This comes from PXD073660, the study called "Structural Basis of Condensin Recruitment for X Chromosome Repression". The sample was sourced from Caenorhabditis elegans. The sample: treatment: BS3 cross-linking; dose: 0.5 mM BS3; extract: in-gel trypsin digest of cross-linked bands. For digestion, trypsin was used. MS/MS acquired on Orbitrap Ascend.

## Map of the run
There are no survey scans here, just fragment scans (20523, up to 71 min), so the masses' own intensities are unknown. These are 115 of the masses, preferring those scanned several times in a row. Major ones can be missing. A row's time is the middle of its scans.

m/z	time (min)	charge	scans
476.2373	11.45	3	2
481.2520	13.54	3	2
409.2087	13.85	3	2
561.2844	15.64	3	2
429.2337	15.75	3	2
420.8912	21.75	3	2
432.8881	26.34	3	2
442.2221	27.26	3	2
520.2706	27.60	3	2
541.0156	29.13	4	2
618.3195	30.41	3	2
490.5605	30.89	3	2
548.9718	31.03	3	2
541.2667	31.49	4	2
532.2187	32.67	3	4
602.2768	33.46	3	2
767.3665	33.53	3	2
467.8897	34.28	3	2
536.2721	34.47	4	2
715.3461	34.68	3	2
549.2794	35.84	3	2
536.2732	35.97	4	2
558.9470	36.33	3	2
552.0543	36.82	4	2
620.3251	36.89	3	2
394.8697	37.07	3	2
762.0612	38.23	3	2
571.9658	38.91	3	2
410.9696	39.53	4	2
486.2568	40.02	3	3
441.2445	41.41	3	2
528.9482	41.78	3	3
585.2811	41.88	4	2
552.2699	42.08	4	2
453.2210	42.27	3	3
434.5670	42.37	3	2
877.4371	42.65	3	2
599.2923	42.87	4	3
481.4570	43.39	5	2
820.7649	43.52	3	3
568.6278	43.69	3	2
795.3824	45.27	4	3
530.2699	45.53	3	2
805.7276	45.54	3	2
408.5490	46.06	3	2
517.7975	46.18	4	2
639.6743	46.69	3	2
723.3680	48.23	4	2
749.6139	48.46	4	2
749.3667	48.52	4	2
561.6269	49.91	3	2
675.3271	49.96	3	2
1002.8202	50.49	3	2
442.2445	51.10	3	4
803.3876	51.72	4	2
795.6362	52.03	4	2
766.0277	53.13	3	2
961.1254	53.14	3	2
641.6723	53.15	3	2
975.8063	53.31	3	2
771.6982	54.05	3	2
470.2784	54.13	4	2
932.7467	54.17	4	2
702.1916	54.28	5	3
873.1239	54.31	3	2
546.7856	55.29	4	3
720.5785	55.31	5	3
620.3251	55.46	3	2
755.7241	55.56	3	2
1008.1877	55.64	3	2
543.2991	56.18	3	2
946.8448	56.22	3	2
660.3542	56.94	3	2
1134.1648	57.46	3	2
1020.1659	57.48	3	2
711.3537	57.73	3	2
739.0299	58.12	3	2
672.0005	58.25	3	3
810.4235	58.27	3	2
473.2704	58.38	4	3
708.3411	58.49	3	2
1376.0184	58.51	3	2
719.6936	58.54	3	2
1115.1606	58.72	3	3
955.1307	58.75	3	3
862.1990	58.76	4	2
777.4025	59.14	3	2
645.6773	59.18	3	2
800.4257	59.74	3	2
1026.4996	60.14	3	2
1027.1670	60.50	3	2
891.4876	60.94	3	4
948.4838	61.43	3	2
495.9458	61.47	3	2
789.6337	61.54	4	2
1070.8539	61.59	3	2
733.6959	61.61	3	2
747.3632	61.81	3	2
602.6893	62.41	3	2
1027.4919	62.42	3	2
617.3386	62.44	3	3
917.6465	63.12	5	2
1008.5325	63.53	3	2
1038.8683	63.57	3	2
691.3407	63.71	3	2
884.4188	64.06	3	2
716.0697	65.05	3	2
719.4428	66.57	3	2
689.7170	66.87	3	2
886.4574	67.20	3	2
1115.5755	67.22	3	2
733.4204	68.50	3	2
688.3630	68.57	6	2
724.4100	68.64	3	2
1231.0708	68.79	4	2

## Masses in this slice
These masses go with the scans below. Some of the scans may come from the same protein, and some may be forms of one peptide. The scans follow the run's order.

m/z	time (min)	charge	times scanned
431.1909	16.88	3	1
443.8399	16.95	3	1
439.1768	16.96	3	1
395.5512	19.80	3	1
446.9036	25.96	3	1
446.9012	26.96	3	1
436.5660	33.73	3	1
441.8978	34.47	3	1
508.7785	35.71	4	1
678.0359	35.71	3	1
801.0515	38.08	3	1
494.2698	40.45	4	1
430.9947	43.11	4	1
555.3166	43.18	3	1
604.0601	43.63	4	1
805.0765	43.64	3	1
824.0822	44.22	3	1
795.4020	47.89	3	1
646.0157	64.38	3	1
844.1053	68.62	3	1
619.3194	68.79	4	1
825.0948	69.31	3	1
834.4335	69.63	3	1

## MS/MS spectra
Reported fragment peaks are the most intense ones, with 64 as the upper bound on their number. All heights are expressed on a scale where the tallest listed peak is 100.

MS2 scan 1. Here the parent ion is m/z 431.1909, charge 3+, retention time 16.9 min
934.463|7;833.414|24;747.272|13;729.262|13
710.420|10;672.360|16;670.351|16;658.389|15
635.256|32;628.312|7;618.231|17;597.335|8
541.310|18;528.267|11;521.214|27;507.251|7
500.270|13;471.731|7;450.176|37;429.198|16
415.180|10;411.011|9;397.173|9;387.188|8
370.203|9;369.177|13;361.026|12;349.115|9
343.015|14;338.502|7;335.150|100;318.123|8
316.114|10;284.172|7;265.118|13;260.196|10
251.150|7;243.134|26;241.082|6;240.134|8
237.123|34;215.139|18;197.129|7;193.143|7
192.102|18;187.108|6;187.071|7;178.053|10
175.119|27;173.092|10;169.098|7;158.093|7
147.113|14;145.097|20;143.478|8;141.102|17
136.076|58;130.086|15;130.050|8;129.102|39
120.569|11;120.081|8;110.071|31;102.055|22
Fragment ions: 102.06 = immonium E | 158.09 = y(1)-NH3 | 175.12 = y(1) | 215.14 = a(2) | 243.13 = b(2) | 316.11 = internal-EEG | 318.12 = y(2)-NH3 | 335.15 = y(2) | 415.18 = internal-EEGV | 429.20 = b(4) | 450.18 = y(3) | 500.27 = a(5) | 521.21 = y(4) | 528.27 = b(5) | 618.23 = y(5)-NH3 | 635.26 = y(5) | 747.27 = y(6)-NH3
Candidate: IEEGVENADC[+57.0215]R
Est. probability: 0.99

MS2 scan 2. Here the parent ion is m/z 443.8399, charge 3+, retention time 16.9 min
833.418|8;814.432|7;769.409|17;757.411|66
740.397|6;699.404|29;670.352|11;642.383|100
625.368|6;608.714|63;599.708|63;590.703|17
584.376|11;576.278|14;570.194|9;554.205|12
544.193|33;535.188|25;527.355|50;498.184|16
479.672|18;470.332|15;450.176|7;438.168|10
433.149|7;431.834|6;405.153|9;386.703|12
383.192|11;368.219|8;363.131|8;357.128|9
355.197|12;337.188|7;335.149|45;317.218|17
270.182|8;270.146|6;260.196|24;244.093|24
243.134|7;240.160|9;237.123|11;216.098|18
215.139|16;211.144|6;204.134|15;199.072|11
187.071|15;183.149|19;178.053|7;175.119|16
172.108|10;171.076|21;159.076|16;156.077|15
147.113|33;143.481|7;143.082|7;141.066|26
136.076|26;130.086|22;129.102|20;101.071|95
Compared with scan 1, the neutral mass is about 37.95 Da heavier. Shared peaks include that scan's b(2), y(1), y(2) and y(3).
Fragment ions: 175.12 = y(1) | 215.14 = a(2) | 243.13 = b(2) | 335.15 = y(2) | 363.13 = y(9)+++ | 433.15 = y(3)-NH3 | 438.17 = parent-NH3+++ | 450.18 = y(3) | 479.67 = y(8)++ | 535.19 = y(9)-H2O++ | 544.19 = y(9)++ | 599.71 = y(10)-H2O++ | 608.71 = y(10)++
Candidate: IEEGVENADC[+57.0215]R and a calcium ion in place of two protons (+37.947 Da), position not fixed by the fragments
Est. probability: 0.90

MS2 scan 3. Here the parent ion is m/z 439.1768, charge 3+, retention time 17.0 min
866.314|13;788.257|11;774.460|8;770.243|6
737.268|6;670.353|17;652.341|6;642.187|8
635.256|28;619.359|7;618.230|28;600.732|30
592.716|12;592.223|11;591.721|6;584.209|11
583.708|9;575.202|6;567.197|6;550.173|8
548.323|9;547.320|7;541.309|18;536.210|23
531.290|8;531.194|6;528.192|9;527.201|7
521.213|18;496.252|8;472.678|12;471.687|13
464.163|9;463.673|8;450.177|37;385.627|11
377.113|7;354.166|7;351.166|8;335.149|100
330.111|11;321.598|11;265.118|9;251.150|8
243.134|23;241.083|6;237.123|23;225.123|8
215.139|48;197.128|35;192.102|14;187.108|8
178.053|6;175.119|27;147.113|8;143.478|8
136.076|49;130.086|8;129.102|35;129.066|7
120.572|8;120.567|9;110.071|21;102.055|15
Against scan 1, the neutral mass is about 23.96 Da heavier. Shared peaks include scan 1's b(2), y(1), y(2), y(3), y(4) and y(5).
Fragment ions: 102.06 = immonium E | 175.12 = y(1) | 215.14 = a(2) | 225.12 = b(2)-H2O | 243.13 = b(2) | 335.15 = y(2) | 354.17 = b(3)-H2O | 385.63 = y(6)-H2O++ | 450.18 = y(3) | 463.67 = y(8)-H2O++ | 464.16 = y(8)-NH3++ | 472.68 = y(8)++ | 521.21 = y(4) | 528.19 = y(9)-H2O++ | 592.72 = y(10)-H2O++ | 618.23 = y(5)-NH3 | 635.26 = y(5) | 770.24 = y(6)-H2O | 788.26 = y(6)
Candidate: IEEGVENADC[+57.0215]R, carrying an aluminium ion in place of three protons (+23.958 Da) at an undetermined site
Est. probability: 0.90

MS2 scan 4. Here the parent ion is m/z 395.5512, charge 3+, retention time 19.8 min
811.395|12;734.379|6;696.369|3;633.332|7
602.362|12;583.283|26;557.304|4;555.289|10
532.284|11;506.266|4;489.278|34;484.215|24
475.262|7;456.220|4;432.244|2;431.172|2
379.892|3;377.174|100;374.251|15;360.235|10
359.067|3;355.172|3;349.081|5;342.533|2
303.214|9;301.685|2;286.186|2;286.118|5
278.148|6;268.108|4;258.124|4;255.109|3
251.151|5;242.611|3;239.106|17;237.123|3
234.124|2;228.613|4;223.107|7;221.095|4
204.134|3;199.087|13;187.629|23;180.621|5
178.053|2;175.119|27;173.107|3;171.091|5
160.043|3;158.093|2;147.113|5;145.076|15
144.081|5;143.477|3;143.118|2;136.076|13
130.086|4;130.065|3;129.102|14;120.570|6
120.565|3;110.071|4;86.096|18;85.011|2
Fragment ions: 86.10 = immonium L/I | 158.09 = y(1)-NH3 | 175.12 = y(1) | 258.12 = a(2) | 268.11 = b(2)-H2O | 286.12 = b(2) | 301.69 = y(5)++ | 484.22 = b(4) | 489.28 = y(4) | 583.28 = b(5) | 602.36 = y(5) | 696.37 = b(6)
Candidate: [+26.0157]-C[+57.0215]VPTVIKEGR
Est. probability: 0.40

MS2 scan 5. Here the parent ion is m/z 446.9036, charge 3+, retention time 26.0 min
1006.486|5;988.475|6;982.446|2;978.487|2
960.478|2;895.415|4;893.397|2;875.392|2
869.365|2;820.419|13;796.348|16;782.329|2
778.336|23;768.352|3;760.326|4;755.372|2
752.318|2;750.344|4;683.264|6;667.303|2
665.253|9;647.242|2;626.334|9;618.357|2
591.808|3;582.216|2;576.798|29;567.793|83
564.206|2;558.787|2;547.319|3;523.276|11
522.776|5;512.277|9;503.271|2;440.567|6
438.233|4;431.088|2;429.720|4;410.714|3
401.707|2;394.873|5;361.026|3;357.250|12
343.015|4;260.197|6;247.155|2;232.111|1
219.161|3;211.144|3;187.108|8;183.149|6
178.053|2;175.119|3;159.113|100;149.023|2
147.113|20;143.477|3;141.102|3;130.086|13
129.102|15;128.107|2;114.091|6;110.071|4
Fragment ions: 110.07 = immonium H | 129.10 = y(1)-H2O | 130.09 = y(1)-NH3 | 147.11 = y(1) | 159.11 = a(2) | 183.15 = internal-LP-CO | 187.11 = b(2) | 211.14 = internal-LP | 260.20 = y(2) | 357.25 = y(3) | 503.27 = y(8)-H2O++ | 512.28 = y(8)++ | 567.79 = y(9)-H2O++ | 576.80 = y(9)++ | 582.22 = internal-EEH[+57.0215]E | 626.33 = y(10)++ | 869.37 = b(7) | 982.45 = b(8)
Candidate: SVEEH[+57.0215]ETLPLK
Est. probability: 0.40
Alternatives: SVEEHE[+57.0215]TLPLK 0.15; SVEE[+57.0215]HETLPLK 0.15
The peaks do not settle the modification site.

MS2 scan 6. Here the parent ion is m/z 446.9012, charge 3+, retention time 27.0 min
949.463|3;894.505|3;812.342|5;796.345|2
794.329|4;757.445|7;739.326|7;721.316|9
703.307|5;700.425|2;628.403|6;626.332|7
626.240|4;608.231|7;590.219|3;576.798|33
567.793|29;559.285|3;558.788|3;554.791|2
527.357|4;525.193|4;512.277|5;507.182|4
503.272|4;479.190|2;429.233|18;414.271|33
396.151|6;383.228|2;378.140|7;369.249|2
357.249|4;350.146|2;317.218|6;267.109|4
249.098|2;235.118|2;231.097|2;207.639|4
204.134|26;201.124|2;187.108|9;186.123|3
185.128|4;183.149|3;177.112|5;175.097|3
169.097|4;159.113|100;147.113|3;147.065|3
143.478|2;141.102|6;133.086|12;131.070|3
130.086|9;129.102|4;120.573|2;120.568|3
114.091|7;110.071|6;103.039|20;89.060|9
Fragment ions: none made
Candidate: unassigned

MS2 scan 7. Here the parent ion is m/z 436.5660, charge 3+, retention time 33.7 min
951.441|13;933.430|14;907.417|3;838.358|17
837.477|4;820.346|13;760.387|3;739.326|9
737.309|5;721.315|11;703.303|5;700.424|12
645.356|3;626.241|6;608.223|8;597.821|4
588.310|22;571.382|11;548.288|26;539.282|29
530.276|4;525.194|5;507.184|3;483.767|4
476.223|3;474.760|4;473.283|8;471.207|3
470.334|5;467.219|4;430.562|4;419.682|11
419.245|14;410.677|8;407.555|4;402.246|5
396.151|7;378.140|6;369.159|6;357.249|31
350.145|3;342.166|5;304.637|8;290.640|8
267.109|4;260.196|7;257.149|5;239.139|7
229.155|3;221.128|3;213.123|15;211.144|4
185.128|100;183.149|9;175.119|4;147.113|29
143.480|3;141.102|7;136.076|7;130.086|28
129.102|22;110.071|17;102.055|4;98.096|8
Fragment ions: 102.06 = immonium E | 110.07 = immonium H | 129.10 = y(1)-H2O | 130.09 = y(1)-NH3 | 147.11 = y(1) | 183.15 = internal-LP-CO | 185.13 = a(2) | 211.14 = internal-LP | 213.12 = b(2) | 260.20 = y(2) | 267.11 = internal-EH | 304.64 = b(5)++ | 342.17 = b(3) | 357.25 = y(3) | 369.16 = b(6)++ | 378.14 = internal-EEH-H2O | 396.15 = internal-EEH | 410.68 = b(7)-H2O++ | 419.25 = y(7)++ | 419.68 = b(7)++ | 430.56 = parent-H2O+++ | 467.22 = b(8)-H2O++ | 470.33 = y(4) | 471.21 = b(4) | 474.76 = y(8)-H2O++ | 476.22 = b(8)++ | 483.77 = y(8)++ | 525.19 = internal-EEHE | 539.28 = y(9)-H2O++ | 548.29 = y(9)++ | 571.38 = y(5) | 597.82 = y(10)++ | 700.42 = y(6) | 737.31 = b(6) | 820.35 = b(7)-H2O | 837.48 = y(7) | 838.36 = b(7) | 933.43 = b(8)-H2O | 951.44 = b(8)
Candidate: [+26.0157]-SVEEHETLPLK
Est. probability: 0.85

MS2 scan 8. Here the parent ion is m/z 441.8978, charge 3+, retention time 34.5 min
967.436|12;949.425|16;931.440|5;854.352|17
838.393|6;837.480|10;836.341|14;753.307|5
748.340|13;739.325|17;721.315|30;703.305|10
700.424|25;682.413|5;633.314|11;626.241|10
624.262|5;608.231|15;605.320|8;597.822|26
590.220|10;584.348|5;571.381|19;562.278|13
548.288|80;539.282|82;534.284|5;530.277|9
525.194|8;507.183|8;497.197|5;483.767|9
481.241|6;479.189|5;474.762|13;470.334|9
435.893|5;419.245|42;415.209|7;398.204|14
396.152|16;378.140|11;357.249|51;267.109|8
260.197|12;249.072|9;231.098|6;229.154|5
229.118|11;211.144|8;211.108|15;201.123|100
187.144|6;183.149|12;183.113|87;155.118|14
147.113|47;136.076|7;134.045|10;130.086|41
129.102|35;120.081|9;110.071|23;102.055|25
Against scan 7, this peptide measures about 16.00 Da heavier. Recurring here: scan 7's y(4), y(5), y(6), y(7), y(7)++, y(8)++, y(9)++ and y(10)++. Moved by the same mass: scan 7's b(2) to 229.12, b(6) to 753.31, b(7) to 854.35, b(8) to 967.44.
Fragment ions: 102.06 = a(1) | 110.07 = immonium H | 129.10 = y(1)-H2O | 130.09 = y(1)-NH3 | 147.11 = y(1) | 183.15 = internal-LP-CO | 201.12 = a(2) | 211.11 = b(2)-H2O | 211.14 = internal-LP | 229.12 = b(2) | 231.10 = internal-ET | 260.20 = y(2) | 267.11 = internal-EH | 357.25 = y(3) | 378.14 = internal-EEH-H2O | 396.15 = internal-EEH | 419.25 = y(7)++ | 435.89 = parent-H2O+++ | 470.33 = y(4) | 474.76 = y(8)-H2O++ | 481.24 = internal-HETL | 483.77 = y(8)++ | 497.20 = internal-EHET | 525.19 = internal-EEHE | 539.28 = y(9)-H2O++ | 548.29 = y(9)++ | 571.38 = y(5) | 597.82 = y(10)++ | 624.26 = b(5) | 682.41 = y(6)-H2O | 700.42 = y(6) | 753.31 = b(6) | 836.34 = b(7)-H2O | 837.48 = y(7) | 854.35 = b(7) | 949.43 = b(8)-H2O | 967.44 = b(8)
Candidate: [+42.0106]-SVEEHETLPLK
Est. probability: 0.85

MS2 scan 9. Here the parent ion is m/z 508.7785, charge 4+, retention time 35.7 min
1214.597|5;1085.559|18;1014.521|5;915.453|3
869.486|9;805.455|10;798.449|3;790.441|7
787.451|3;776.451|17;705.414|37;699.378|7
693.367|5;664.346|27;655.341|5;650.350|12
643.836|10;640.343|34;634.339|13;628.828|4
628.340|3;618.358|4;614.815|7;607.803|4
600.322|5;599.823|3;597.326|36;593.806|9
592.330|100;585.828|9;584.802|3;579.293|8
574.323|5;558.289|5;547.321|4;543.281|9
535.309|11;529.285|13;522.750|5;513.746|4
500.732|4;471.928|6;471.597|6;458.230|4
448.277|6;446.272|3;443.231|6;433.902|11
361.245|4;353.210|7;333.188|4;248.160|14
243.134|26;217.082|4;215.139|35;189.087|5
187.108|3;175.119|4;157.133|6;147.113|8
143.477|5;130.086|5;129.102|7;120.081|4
Fragment ions: 129.10 = y(1)-H2O | 130.09 = y(1)-NH3 | 147.11 = y(1) | 189.09 = internal-ES-CO | 215.14 = a(2) | 217.08 = internal-ES | 243.13 = b(2) | 248.16 = y(2) | 353.21 = y(7)++ | 361.25 = y(3) | 443.23 = b(12)+++ | 448.28 = y(4) | 535.31 = y(5) | 574.32 = y(6)-H2O | 579.29 = b(10)++ | 592.33 = y(6) | 597.33 = y(17)+++ | 628.83 = b(11)++ | 640.34 = y(18)+++ | 655.34 = b(12)-H2O++ | 664.35 = b(12)++ | 705.41 = y(7) | 776.45 = y(8) | 787.45 = y(15)++
Candidate: IESEGLRKEDVAIGSSITK
Est. probability: 0.99

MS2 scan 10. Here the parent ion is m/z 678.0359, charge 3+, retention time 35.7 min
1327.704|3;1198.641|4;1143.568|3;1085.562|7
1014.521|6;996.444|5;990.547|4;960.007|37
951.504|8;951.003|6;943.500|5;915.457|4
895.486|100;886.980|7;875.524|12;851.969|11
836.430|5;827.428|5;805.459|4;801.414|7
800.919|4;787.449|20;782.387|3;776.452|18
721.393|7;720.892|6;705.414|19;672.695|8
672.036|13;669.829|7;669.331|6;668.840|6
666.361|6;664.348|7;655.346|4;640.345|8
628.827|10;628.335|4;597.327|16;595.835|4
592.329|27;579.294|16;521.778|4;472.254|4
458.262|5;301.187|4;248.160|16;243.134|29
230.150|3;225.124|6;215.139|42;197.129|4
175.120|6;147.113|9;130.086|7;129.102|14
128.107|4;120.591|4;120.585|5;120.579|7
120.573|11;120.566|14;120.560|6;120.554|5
The same neutral mass as scan 9, at another charge and at about the same time. Shared peaks include that scan's y(1), y(2), y(6), y(7), y(8), y(15)++, y(17)+++ and y(18)+++.
Fragment ions: 129.10 = y(1)-H2O | 130.09 = y(1)-NH3 | 147.11 = y(1) | 215.14 = a(2) | 225.12 = b(2)-H2O | 230.15 = y(2)-H2O | 243.13 = b(2) | 248.16 = y(2) | 521.78 = b(9)++ | 579.29 = b(10)++ | 592.33 = y(6) | 597.33 = y(17)+++ | 628.83 = b(11)++ | 640.35 = y(18)+++ | 655.35 = b(12)-H2O++ | 664.35 = b(12)++ | 672.04 = parent-H2O+++ | 705.41 = y(7) | 720.89 = b(13)++ | 721.39 = b(13)++ M+1 | 776.45 = y(8) | 787.45 = y(15)++ | 827.43 = b(16)-H2O++ | 836.43 = b(16)++ | 851.97 = y(16)++ | 875.52 = y(9) | 886.98 = y(17)-NH3++ | 895.49 = y(17)++ | 943.50 = b(18)++ | 951.00 = y(18)-H2O++ | 951.50 = y(18)-H2O++ M+1 | 960.01 = y(18)++ | 990.55 = y(10)
Candidate: IESEGLRKEDVAIGSSITK
Est. probability: 0.99

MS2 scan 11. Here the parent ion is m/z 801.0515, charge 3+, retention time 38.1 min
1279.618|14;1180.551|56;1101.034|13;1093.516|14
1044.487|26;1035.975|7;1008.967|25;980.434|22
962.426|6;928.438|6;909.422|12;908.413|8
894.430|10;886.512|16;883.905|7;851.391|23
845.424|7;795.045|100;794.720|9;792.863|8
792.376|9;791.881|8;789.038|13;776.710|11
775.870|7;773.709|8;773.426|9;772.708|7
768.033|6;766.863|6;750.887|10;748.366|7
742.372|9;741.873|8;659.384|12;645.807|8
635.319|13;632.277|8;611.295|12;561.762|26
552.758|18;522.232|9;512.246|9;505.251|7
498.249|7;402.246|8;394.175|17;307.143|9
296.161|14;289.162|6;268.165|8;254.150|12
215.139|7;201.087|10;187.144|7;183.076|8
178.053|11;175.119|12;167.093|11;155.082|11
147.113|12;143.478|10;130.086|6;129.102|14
Fragment ions: 129.10 = y(1)-H2O | 130.09 = y(1)-NH3 | 147.11 = y(1) | 254.15 = b(3)-H2O | 307.14 = y(2) | 394.18 = y(3) | 512.25 = b(10)++ | 522.23 = y(4) | 635.32 = y(5) | 645.81 = b(12)-H2O++ | 748.37 = y(19)+++ | 775.87 = b(14)++ | 795.05 = parent-H2O+++ | 851.39 = y(7) | 962.43 = y(8)-H2O | 980.43 = y(8) | 1093.52 = y(9)
Candidate: GTIANDKGEHVWIESEIQSC[+57.0215]K
Est. probability: 0.75

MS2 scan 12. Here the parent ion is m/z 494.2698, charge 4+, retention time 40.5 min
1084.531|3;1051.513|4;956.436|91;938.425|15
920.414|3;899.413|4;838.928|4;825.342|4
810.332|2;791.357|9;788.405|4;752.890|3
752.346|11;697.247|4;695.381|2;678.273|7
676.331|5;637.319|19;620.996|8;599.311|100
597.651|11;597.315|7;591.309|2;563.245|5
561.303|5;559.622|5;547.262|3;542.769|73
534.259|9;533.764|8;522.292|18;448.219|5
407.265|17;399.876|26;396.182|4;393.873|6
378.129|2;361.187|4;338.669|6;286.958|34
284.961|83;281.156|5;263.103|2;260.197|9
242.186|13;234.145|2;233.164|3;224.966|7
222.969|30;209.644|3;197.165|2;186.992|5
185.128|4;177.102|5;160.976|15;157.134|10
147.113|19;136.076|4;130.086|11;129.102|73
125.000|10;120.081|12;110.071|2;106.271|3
Fragment ions: 110.07 = immonium H | 129.10 = y(1)-H2O | 130.09 = y(1)-NH3 | 147.11 = y(1) | 157.13 = a(2) | 177.10 = y(3)-H2O++ | 185.13 = b(2) | 234.15 = y(2) | 559.62 = y(15)+++ | 597.32 = y(16)+++ | 597.65 = y(16)+++ M+1 | 621.00 = y(17)+++ | 695.38 = y(6) | 752.89 = y(13)++ | 788.41 = y(14)++ | 838.93 = y(15)++
Candidate: LALTASHINQMVPNIHSK
Est. probability: 0.40

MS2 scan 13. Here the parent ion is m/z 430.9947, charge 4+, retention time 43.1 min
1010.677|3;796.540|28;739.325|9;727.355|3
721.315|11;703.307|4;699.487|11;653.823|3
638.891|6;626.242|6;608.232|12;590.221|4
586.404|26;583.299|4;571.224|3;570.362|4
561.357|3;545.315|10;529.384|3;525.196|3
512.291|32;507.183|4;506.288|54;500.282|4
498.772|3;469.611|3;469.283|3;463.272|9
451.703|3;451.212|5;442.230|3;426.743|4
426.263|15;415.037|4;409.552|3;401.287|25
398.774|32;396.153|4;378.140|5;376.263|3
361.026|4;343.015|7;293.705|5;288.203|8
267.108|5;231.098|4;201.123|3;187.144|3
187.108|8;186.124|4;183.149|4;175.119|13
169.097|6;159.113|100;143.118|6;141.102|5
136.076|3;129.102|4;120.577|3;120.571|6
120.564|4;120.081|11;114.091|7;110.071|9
Fragment ions: 110.07 = immonium H | 159.11 = a(2) | 169.10 = b(2)-H2O | 175.12 = y(1) | 187.11 = b(2) | 231.10 = internal-ET | 267.11 = internal-EH | 288.20 = y(2) | 293.71 = y(4)++ | 378.14 = internal-EEH-H2O | 396.15 = internal-EEH | 398.77 = y(6)++ | 401.29 = y(3) | 426.26 = y(10)+++ | 426.74 = parent-NH3++++ | 512.29 = y(12)+++ | 525.20 = internal-EEHE | 545.32 = y(13)+++ | 561.36 = y(9)-H2O++ | 570.36 = y(9)++ | 586.40 = y(4) | 638.89 = y(10)++ | 699.49 = y(5) | 796.54 = y(6) | 1010.68 = y(8)
Candidate: SVEEHETLPLK[+57.0215]IIR
Est. probability: 0.90

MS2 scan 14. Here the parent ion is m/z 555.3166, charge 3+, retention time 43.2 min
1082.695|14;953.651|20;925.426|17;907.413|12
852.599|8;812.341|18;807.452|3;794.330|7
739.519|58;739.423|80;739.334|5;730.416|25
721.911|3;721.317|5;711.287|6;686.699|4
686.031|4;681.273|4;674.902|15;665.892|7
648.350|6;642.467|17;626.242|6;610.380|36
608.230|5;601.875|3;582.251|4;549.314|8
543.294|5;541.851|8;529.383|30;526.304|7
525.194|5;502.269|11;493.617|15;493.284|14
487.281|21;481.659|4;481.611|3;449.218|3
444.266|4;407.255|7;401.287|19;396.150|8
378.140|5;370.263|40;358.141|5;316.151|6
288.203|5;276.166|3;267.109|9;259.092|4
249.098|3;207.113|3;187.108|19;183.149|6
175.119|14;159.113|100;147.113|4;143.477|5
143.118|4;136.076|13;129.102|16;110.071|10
Compared with scan 13, the neutral mass is about 57.02 Da lighter. The peaks in common include scan 13's b(2), y(1), y(2) and y(3). Shifted by that mass, divided by the ion's charge: that scan's y(4) to 529.38, y(5) to 642.47, y(6) to 739.52, y(6)++ to 370.26, y(8) to 953.65.
Fragment ions: 110.07 = immonium H | 159.11 = a(2) | 175.12 = y(1) | 187.11 = b(2) | 249.10 = internal-EH-H2O | 259.09 = internal-EE | 267.11 = internal-EH | 288.20 = y(2) | 316.15 = b(3) | 370.26 = y(6)++ | 378.14 = internal-EEH-H2O | 396.15 = internal-EEH | 401.29 = y(3) | 493.28 = y(12)+++ | 493.62 = y(12)+++ M+1 | 525.19 = internal-EEHE | 526.30 = y(13)+++ | 529.38 = y(4) | 541.85 = y(9)++ | 549.31 = parent-H2O+++ | 582.25 = b(5) | 610.38 = y(10)++ | 642.47 = y(5) | 665.89 = y(11)-H2O++ | 674.90 = y(11)++ | 730.42 = y(12)-H2O++ | 739.42 = y(12)++ | 739.52 = y(6) | 794.33 = b(7)-H2O | 812.34 = b(7) | 852.60 = y(7) | 907.41 = b(8)-H2O | 925.43 = b(8) | 953.65 = y(8) | 1082.70 = y(9)
Candidate: SVEEHETLPLKIIR
Est. probability: 0.99

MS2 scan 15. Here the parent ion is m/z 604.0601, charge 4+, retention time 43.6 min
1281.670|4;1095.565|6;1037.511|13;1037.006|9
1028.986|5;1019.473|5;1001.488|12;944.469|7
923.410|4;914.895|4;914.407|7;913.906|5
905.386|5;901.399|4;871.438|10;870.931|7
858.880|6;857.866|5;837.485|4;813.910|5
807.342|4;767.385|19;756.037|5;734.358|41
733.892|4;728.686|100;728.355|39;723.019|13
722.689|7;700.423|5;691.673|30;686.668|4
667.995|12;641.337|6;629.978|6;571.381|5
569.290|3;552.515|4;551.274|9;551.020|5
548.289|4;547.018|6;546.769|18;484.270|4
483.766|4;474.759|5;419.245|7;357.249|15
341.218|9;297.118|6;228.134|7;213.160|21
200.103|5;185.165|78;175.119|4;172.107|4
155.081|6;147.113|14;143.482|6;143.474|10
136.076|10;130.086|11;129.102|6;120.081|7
Relative to scan 8, the neutral mass is about 1089.54 Da heavier. Shared peaks include scan 8's y(1), y(3), y(5), y(6), y(7), y(7)++, y(8)++ and y(9)++.
Fragment ions: 120.08 = immonium F | 129.10 = y(1)-H2O | 130.09 = y(1)-NH3 | 147.11 = y(1) | 172.11 = internal-QA-CO | 185.17 = a(2) | 200.10 = internal-QA | 213.16 = b(2) | 228.13 = internal-VQ | 341.22 = b(3) | 357.25 = y(3) | 419.25 = y(7)++ | 474.76 = y(8)-H2O++ | 483.77 = y(8)++ | 484.27 = y(8)++ M+1 | 548.29 = y(9)++ | 551.02 = y(18)++++ | 551.27 = y(18)++++ M+1 | 571.38 = y(5) | 629.98 = y(15)+++ | 641.34 = y(11)++ | 668.00 = y(16)+++ | 691.67 = y(17)+++ | 700.42 = y(6) | 733.89 = y(12)++ | 734.36 = y(18)+++ | 767.39 = y(19)+++ | 813.91 = y(13)++ | 837.49 = y(7) | 870.93 = y(14)++ | 871.44 = y(14)++ M+1 | 944.47 = y(15)++ | 1001.49 = y(16)++ | 1028.99 = b(17)++ | 1037.01 = y(17)++ | 1037.51 = y(17)++ M+1 | 1095.57 = y(9) | 1281.67 = y(11)
Candidate: IVQANFNC[+57.0215]K[+57.0215]SVEEHETLPLK
Est. probability: 0.90

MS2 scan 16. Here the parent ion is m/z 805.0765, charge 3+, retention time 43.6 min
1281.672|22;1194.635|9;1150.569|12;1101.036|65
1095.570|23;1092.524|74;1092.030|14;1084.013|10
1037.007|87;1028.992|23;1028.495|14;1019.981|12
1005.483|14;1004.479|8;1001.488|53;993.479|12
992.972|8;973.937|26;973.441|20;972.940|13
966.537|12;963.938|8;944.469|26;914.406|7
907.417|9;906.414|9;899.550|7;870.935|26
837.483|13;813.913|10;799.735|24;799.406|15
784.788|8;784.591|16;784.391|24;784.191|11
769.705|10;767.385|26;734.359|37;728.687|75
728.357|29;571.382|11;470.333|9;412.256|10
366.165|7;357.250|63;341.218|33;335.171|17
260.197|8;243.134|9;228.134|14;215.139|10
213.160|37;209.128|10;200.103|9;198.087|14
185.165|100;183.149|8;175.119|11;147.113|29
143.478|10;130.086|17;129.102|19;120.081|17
The same neutral mass as scan 15, at another charge and at about the same time. Shared peaks include that scan's y(11), y(13)++, y(14)++, y(15)++, y(16)++, y(17)++, y(18)+++ and y(19)+++.
Fragment ions: 120.08 = immonium F | 129.10 = y(1)-H2O | 130.09 = y(1)-NH3 | 147.11 = y(1) | 185.17 = a(2) | 200.10 = internal-QA | 213.16 = b(2) | 215.14 = internal-TL | 228.13 = internal-VQ | 260.20 = y(2) | 341.22 = b(3) | 357.25 = y(3) | 412.26 = b(4) | 470.33 = y(4) | 571.38 = y(5) | 734.36 = y(18)+++ | 767.39 = y(19)+++ | 799.41 = parent-NH3+++ | 799.74 = parent-NH3+++ M+1 | 813.91 = y(13)++ | 837.48 = y(7) | 870.94 = y(14)++ | 944.47 = y(15)++ | 963.94 = b(16)-NH3++ | 992.97 = y(16)-NH3++ | 993.48 = y(16)-NH3++ M+1 | 1001.49 = y(16)++ | 1019.98 = b(17)-H2O++ | 1028.50 = y(17)-NH3++ | 1028.99 = b(17)++ | 1037.01 = y(17)++ | 1092.03 = y(18)-H2O++ | 1092.52 = y(18)-NH3++ | 1095.57 = y(9) | 1101.04 = y(18)++ | 1150.57 = y(19)++ | 1194.64 = y(10) | 1281.67 = y(11)
Candidate: IVQANFNC[+57.0215]K[+57.0215]SVEEHETLPLK
Est. probability: 0.75

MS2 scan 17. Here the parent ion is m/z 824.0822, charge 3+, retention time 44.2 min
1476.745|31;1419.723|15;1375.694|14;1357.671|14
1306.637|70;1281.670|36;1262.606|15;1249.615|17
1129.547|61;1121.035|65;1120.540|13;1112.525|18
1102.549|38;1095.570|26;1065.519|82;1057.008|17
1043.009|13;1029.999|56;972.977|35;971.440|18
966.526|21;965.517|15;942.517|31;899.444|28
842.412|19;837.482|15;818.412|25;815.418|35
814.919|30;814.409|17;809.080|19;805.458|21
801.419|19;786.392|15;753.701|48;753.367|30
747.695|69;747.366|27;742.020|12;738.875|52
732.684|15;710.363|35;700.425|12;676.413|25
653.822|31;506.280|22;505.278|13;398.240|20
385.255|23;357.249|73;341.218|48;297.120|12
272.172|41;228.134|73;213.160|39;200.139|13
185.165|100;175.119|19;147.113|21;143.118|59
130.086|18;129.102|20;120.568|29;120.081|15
Relative to scan 15, this peptide measures about 57.01 Da heavier. Shared peaks include scan 15's b(2), b(3), y(1), y(3), y(6), y(7), y(9) and y(11). Shifted by that mass, divided by the ion's charge: scan 15's y(13)++ to 842.41, y(14)++ to 899.44, y(15)++ to 972.98, y(16)++ to 1030.00, y(17)++ to 1065.52.
Fragment ions: 120.08 = immonium F | 129.10 = y(1)-H2O | 130.09 = y(1)-NH3 | 147.11 = y(1) | 185.17 = a(2) | 200.14 = internal-VQ-CO | 213.16 = b(2) | 228.13 = internal-VQ | 341.22 = b(3) | 357.25 = y(3) | 700.43 = y(6) | 753.37 = y(18)+++ | 753.70 = y(18)+++ M+1 | 786.39 = y(19)+++ | 818.41 = parent-NH3+++ | 837.48 = y(7) | 842.41 = y(13)++ | 899.44 = y(14)++ | 966.53 = y(8) | 972.98 = y(15)++ | 1030.00 = y(16)++ | 1057.01 = y(17)-NH3++ | 1065.52 = y(17)++ | 1095.57 = y(9) | 1120.54 = y(18)-H2O++ | 1121.04 = y(18)-NH3++ | 1129.55 = y(18)++ | 1281.67 = y(11) | 1357.67 = b(11)-H2O
Candidate: IVQANFNC[+57.0215]K[+114.0317]SVEEHETLPLK
Est. probability: 0.90

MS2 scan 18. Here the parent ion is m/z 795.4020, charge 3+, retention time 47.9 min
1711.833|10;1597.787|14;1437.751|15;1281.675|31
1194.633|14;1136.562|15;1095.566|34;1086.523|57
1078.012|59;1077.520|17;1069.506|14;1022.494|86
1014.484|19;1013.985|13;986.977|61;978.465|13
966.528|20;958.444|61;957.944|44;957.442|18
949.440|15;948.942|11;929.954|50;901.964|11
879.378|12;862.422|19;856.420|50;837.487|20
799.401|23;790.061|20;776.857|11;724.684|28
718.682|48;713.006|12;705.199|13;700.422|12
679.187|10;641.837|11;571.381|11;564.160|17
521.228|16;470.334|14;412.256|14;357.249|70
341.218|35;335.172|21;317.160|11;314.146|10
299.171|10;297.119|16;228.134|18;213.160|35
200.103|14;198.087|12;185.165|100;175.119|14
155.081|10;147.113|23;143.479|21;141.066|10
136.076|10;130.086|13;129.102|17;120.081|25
Compared with scan 15, this peptide measures about 29.03 Da lighter. Recurring here: that scan's b(3), y(1), y(3), y(5), y(6), y(7), y(9) and y(11). Moved by the same mass, divided by the ion's charge: scan 15's b(17)++ to 1014.48, y(13)++ to 799.40, y(14)++ to 856.42, y(15)++ to 929.95, y(16)++ to 986.98.
Fragment ions: 120.08 = immonium F | 129.10 = y(1)-H2O | 130.09 = y(1)-NH3 | 147.11 = y(1) | 185.17 = a(2) | 200.10 = internal-QA | 213.16 = b(2) | 228.13 = internal-VQ | 299.17 = internal-VQA | 314.15 = internal-QAN | 341.22 = b(3) | 357.25 = y(3) | 412.26 = b(4) | 470.33 = y(4) | 571.38 = y(5) | 700.42 = y(6) | 724.68 = y(18)+++ | 799.40 = y(13)++ | 837.49 = y(7) | 856.42 = y(14)++ | 929.95 = y(15)++ | 957.94 = b(16)++ | 958.44 = b(16)++ M+1 | 966.53 = y(8) | 978.47 = y(16)-NH3++ | 986.98 = y(16)++ | 1013.99 = y(17)-NH3++ | 1014.48 = b(17)++ | 1022.49 = y(17)++ | 1077.52 = y(18)-H2O++ | 1078.01 = y(18)-NH3++ | 1086.52 = y(18)++ | 1095.57 = y(9) | 1194.63 = y(10) | 1281.68 = y(11) | 1437.75 = y(12) | 1597.79 = y(13) | 1711.83 = y(14)
Candidate: IVQANFNC[+57.0215]K[+27.9949]SVEEHETLPLK
Est. probability: 0.80
Alternatives: IVQANFNC[+57.0215]KS[+27.9949]VEEHETLPLK 0.10
The peaks do not settle the modification site.

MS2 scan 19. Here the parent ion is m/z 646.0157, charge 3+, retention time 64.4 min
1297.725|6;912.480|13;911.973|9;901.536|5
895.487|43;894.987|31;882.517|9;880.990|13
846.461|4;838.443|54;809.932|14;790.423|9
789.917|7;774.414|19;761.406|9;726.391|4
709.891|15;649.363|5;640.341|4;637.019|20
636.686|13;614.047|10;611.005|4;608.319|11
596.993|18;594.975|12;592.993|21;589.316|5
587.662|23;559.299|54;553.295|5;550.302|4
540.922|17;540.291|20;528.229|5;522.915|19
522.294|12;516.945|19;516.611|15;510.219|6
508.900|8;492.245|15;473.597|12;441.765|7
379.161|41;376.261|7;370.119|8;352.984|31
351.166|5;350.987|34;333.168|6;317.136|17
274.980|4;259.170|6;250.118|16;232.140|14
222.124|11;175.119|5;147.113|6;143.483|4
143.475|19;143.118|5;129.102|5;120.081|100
Fragment ions: none made
Candidate: none found

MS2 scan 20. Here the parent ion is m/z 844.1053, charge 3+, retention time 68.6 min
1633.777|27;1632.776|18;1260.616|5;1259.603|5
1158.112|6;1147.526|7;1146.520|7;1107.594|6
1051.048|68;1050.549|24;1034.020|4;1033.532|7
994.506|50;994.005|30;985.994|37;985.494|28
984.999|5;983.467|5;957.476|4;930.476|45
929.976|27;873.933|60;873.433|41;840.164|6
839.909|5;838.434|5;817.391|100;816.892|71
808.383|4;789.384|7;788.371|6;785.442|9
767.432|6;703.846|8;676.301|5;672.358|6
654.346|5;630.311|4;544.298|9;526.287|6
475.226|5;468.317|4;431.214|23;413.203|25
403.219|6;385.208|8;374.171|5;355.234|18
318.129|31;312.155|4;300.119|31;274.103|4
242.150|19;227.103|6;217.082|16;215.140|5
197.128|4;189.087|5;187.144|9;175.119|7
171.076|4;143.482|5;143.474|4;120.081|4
Fragment ions: 120.08 = immonium F | 175.12 = y(1) | 187.14 = internal-TI-CO | 189.09 = a(2) | 197.13 = internal-TI-H2O | 215.14 = internal-TI | 217.08 = b(2) | 227.10 = internal-PE | 242.15 = internal-IQ | 300.12 = b(3)-H2O | 318.13 = b(3) | 355.23 = internal-IIQ | 374.17 = internal-PEF | 403.22 = a(4) | 413.20 = b(4)-H2O | 431.21 = b(4) | 468.32 = internal-IIQL | 475.23 = y(4) | 526.29 = b(5)-H2O | 544.30 = b(5) | 630.31 = y(10)++ | 654.35 = b(6)-H2O | 672.36 = b(6) | 676.30 = y(6) | 703.85 = y(11)++ | 767.43 = b(7)-H2O | 785.44 = b(7) | 789.38 = y(7) | 808.38 = y(13)-NH3++ | 816.89 = y(13)++ | 817.39 = y(13)++ M+1 | 838.43 = parent-NH3+++ | 873.43 = y(14)++ | 873.93 = y(14)++ M+1 | 929.98 = y(15)++ | 930.48 = y(15)++ M+1 | 983.47 = y(8) | 985.00 = y(16)-H2O++ | 985.49 = y(16)-NH3++ | 985.99 = y(16)-NH3++ M+1 | 994.01 = y(16)++ | 994.51 = y(16)++ M+1 | 1050.55 = y(17)++ | 1107.59 = b(10)-NH3 | 1146.52 = y(9) | 1147.53 = y(9) M+1 | 1259.60 = y(10) | 1260.62 = y(10) M+1 | 1632.78 = y(13) | 1633.78 = y(13) M+1
Candidate: TDTIIQLLPEFLYH[+57.0215]LSNGNER
Est. probability: 0.90

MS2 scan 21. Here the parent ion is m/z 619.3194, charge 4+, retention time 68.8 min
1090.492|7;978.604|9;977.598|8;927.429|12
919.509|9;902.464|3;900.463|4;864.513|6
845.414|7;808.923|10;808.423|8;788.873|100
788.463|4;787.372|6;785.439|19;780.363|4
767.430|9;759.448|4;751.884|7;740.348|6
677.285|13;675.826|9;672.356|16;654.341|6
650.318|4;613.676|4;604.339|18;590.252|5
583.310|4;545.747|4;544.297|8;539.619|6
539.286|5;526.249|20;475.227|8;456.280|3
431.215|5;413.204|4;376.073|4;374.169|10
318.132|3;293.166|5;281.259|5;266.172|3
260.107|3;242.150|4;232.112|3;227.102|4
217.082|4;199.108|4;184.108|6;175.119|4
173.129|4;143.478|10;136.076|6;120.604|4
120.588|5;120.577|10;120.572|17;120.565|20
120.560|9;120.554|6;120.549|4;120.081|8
Relative to scan 20, this peptide measures about 56.05 Da lighter. The peaks in common include scan 20's b(2), b(3), b(4), b(5), b(6), b(7), y(1) and y(4). Shifted by that mass, divided by the ion's charge: that scan's y(8) to 927.43, y(9) to 1090.49, y(11)++ to 675.83, y(13)++ to 788.87, y(14)++ to 845.41.
Fragment ions: 120.08 = immonium F | 136.08 = immonium Y | 175.12 = y(1) | 199.11 = internal-PE-CO | 217.08 = b(2) | 227.10 = internal-PE | 242.15 = internal-IQ | 318.13 = b(3) | 374.17 = internal-PEF | 413.20 = b(4)-H2O | 431.22 = b(4) | 456.28 = internal-TIIQ | 475.23 = y(4) | 526.25 = y(13)+++ | 544.30 = b(5) | 545.75 = y(9)++ | 590.25 = y(5) | 650.32 = internal-PEFLY | 654.34 = b(6)-H2O | 672.36 = b(6) | 675.83 = y(11)++ | 677.29 = y(6) | 740.35 = y(12)++ | 767.43 = b(7)-H2O | 780.36 = y(13)-NH3++ | 785.44 = b(7) | 787.37 = internal-PEFLYH | 788.87 = y(13)++ | 845.41 = y(14)++ | 927.43 = y(8) | 1090.49 = y(9)
Candidate: TDTIIQLLPEFLYHLSN[+0.9840]GNER
Est. probability: 0.98

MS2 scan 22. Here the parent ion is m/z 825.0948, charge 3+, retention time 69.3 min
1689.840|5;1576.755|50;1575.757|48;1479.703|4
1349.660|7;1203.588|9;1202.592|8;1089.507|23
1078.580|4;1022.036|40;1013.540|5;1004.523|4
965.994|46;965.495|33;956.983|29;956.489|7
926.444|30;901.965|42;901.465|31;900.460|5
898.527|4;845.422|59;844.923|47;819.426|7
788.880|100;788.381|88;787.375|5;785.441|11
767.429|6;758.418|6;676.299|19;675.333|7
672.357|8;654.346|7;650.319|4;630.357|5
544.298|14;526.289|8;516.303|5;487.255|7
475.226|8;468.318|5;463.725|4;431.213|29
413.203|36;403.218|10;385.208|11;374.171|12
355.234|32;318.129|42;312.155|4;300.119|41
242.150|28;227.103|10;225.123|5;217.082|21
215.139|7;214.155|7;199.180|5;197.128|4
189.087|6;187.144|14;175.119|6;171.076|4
Against scan 20, the neutral mass is about 57.03 Da lighter. Recurring here: scan 20's b(3), b(4), b(5), b(6), b(7), y(1), y(4) and y(6). Moved by the same mass, divided by the ion's charge: that scan's y(8) to 926.44, y(9) to 1089.51, y(10) to 1202.59, y(11)++ to 675.33, y(13) to 1575.76.
Fragment ions: 175.12 = y(1) | 187.14 = internal-TI-CO | 189.09 = a(2) | 197.13 = internal-TI-H2O | 214.16 = internal-IQ-CO | 215.14 = internal-TI | 217.08 = b(2) | 227.10 = internal-PE | 242.15 = internal-IQ | 300.12 = b(3)-H2O | 318.13 = b(3) | 355.23 = internal-IIQ | 374.17 = internal-PEF | 403.22 = a(4) | 413.20 = b(4)-H2O | 431.21 = b(4) | 463.73 = y(8)++ | 468.32 = internal-IIQL | 475.23 = y(4) | 487.26 = internal-LPEF | 516.30 = a(5) | 526.29 = b(5)-H2O | 544.30 = b(5) | 650.32 = internal-PEFLY | 654.35 = b(6)-H2O | 672.36 = b(6) | 675.33 = y(11)++ | 676.30 = y(6) | 767.43 = b(7)-H2O | 785.44 = b(7) | 787.38 = internal-PEFLYH | 788.38 = y(13)++ | 788.88 = y(13)++ M+1 | 819.43 = parent-NH3+++ | 844.92 = y(14)++ | 845.42 = y(14)++ M+1 | 898.53 = b(8) | 901.47 = y(15)++ | 901.97 = y(15)++ M+1 | 926.44 = y(8) | 956.49 = y(16)-H2O++ | 956.98 = y(16)-NH3++ | 965.50 = y(16)++ | 965.99 = y(16)++ M+1 | 1022.04 = y(17)++ | 1078.58 = y(18)++ | 1089.51 = y(9) | 1202.59 = y(10) | 1203.59 = y(10) M+1 | 1349.66 = y(11) | 1575.76 = y(13) | 1576.76 = y(13) M+1
Candidate: TDTIIQLLPEFLYHLSNGNER
Est. probability: 0.99

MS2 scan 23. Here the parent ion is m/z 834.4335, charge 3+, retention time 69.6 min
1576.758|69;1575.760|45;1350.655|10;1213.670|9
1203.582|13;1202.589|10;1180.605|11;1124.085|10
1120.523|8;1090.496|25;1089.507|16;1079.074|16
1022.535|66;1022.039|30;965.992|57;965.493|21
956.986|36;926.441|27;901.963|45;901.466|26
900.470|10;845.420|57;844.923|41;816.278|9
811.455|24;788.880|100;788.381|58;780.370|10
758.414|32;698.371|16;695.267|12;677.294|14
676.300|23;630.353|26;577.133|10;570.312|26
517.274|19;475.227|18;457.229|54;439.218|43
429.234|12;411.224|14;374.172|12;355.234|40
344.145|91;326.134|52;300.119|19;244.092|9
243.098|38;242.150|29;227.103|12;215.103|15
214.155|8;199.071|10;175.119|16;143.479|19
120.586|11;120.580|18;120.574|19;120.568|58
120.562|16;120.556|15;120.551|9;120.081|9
Compared with scan 22, the neutral mass is about 28.02 Da heavier. The peaks in common include that scan's y(9), y(10), y(13), y(13)++, y(14)++, y(15)++, y(16)++ and y(17)++.
Fragment ions: 120.08 = immonium F | 175.12 = y(1) | 227.10 = b(2)-H2O | 355.23 = internal-IIQ | 374.17 = internal-PEF | 475.23 = y(4) | 676.30 = y(6) | 788.38 = y(13)++ | 788.88 = y(13)++ M+1 | 844.92 = y(14)++ | 845.42 = y(14)++ M+1 | 901.47 = y(15)++ | 901.96 = y(15)++ M+1 | 926.44 = y(8) | 956.99 = y(16)-NH3++ | 965.49 = y(16)++ | 1022.04 = y(17)++ | 1022.54 = y(17)++ M+1 | 1089.51 = y(9) | 1202.59 = y(10) | 1575.76 = y(13) | 1576.76 = y(13) M+1
Candidate: [+28.0313]-TDTIIQLLPEFLYHLSNGNER
Est. probability: 0.90

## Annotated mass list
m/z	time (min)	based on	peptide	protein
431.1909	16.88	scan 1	IEEGVENADC[+57.0215]R	sdc-3
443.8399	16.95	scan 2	IEEGVENADC[+57.0215]R with a calcium ion in place of two protons (+37.947 Da) (unlocalised)	sdc-3
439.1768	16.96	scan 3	IEEGVENADC[+57.0215]R plus an aluminium ion in place of three protons (+23.958 Da), site not determined	sdc-3
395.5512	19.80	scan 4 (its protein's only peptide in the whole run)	[+26.0157]-C[+57.0215]VPTVIKEGR (only a guess)	catp-5, if the peptide is right (rests on one peptide)
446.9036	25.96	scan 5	SVEEH[+57.0215]ETLPLK (only a guess)	sdc-3, if the peptide is right
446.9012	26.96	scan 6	unknown	-
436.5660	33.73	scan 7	[+26.0157]-SVEEHETLPLK	sdc-3
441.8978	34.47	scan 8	[+42.0106]-SVEEHETLPLK	sdc-3
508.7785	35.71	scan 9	IESEGLRKEDVAIGSSITK	dpy-28
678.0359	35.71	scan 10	IESEGLRKEDVAIGSSITK	dpy-28
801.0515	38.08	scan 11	GTIANDKGEHVWIESEIQSC[+57.0215]K (uncertain)	-
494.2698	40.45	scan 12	LALTASHINQMVPNIHSK (only a guess)	-
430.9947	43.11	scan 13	SVEEHETLPLK[+57.0215]IIR	sdc-3
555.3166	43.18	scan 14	SVEEHETLPLKIIR	sdc-3
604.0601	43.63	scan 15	IVQANFNC[+57.0215]K[+57.0215]SVEEHETLPLK	sdc-3
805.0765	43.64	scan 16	IVQANFNC[+57.0215]K[+57.0215]SVEEHETLPLK (uncertain)	sdc-3, if the peptide is right
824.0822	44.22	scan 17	IVQANFNC[+57.0215]K[+114.0317]SVEEHETLPLK	sdc-3
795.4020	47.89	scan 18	IVQANFNC[+57.0215]K[+27.9949]SVEEHETLPLK (site uncertain)	sdc-3
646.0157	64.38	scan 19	unknown	-
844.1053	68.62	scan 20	TDTIIQLLPEFLYH[+57.0215]LSNGNER	dpy-28
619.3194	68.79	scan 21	TDTIIQLLPEFLYHLSN[+0.9840]GNER	dpy-28
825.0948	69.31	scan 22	TDTIIQLLPEFLYHLSNGNER	dpy-28
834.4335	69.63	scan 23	[+28.0313]-TDTIIQLLPEFLYHLSNGNER	dpy-28

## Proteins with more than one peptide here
- Scans 1, 2, 3, 7, 8, 13, 14, 15, 17 and 18: 4 peptides of Zinc finger protein sdc-3 (sdc-3, P34706). These scans cover residues 1768-1801 of its 2150 residues. Scans 5 and 16 may belong here too.
- Scans 9, 10, 20, 21, 22 and 23: 2 peptides of Condensin complex subunit 1 (dpy-28, Q9U2M1). These scans cover residues 1268-1288 and 1405-1423 of its 1499 residues.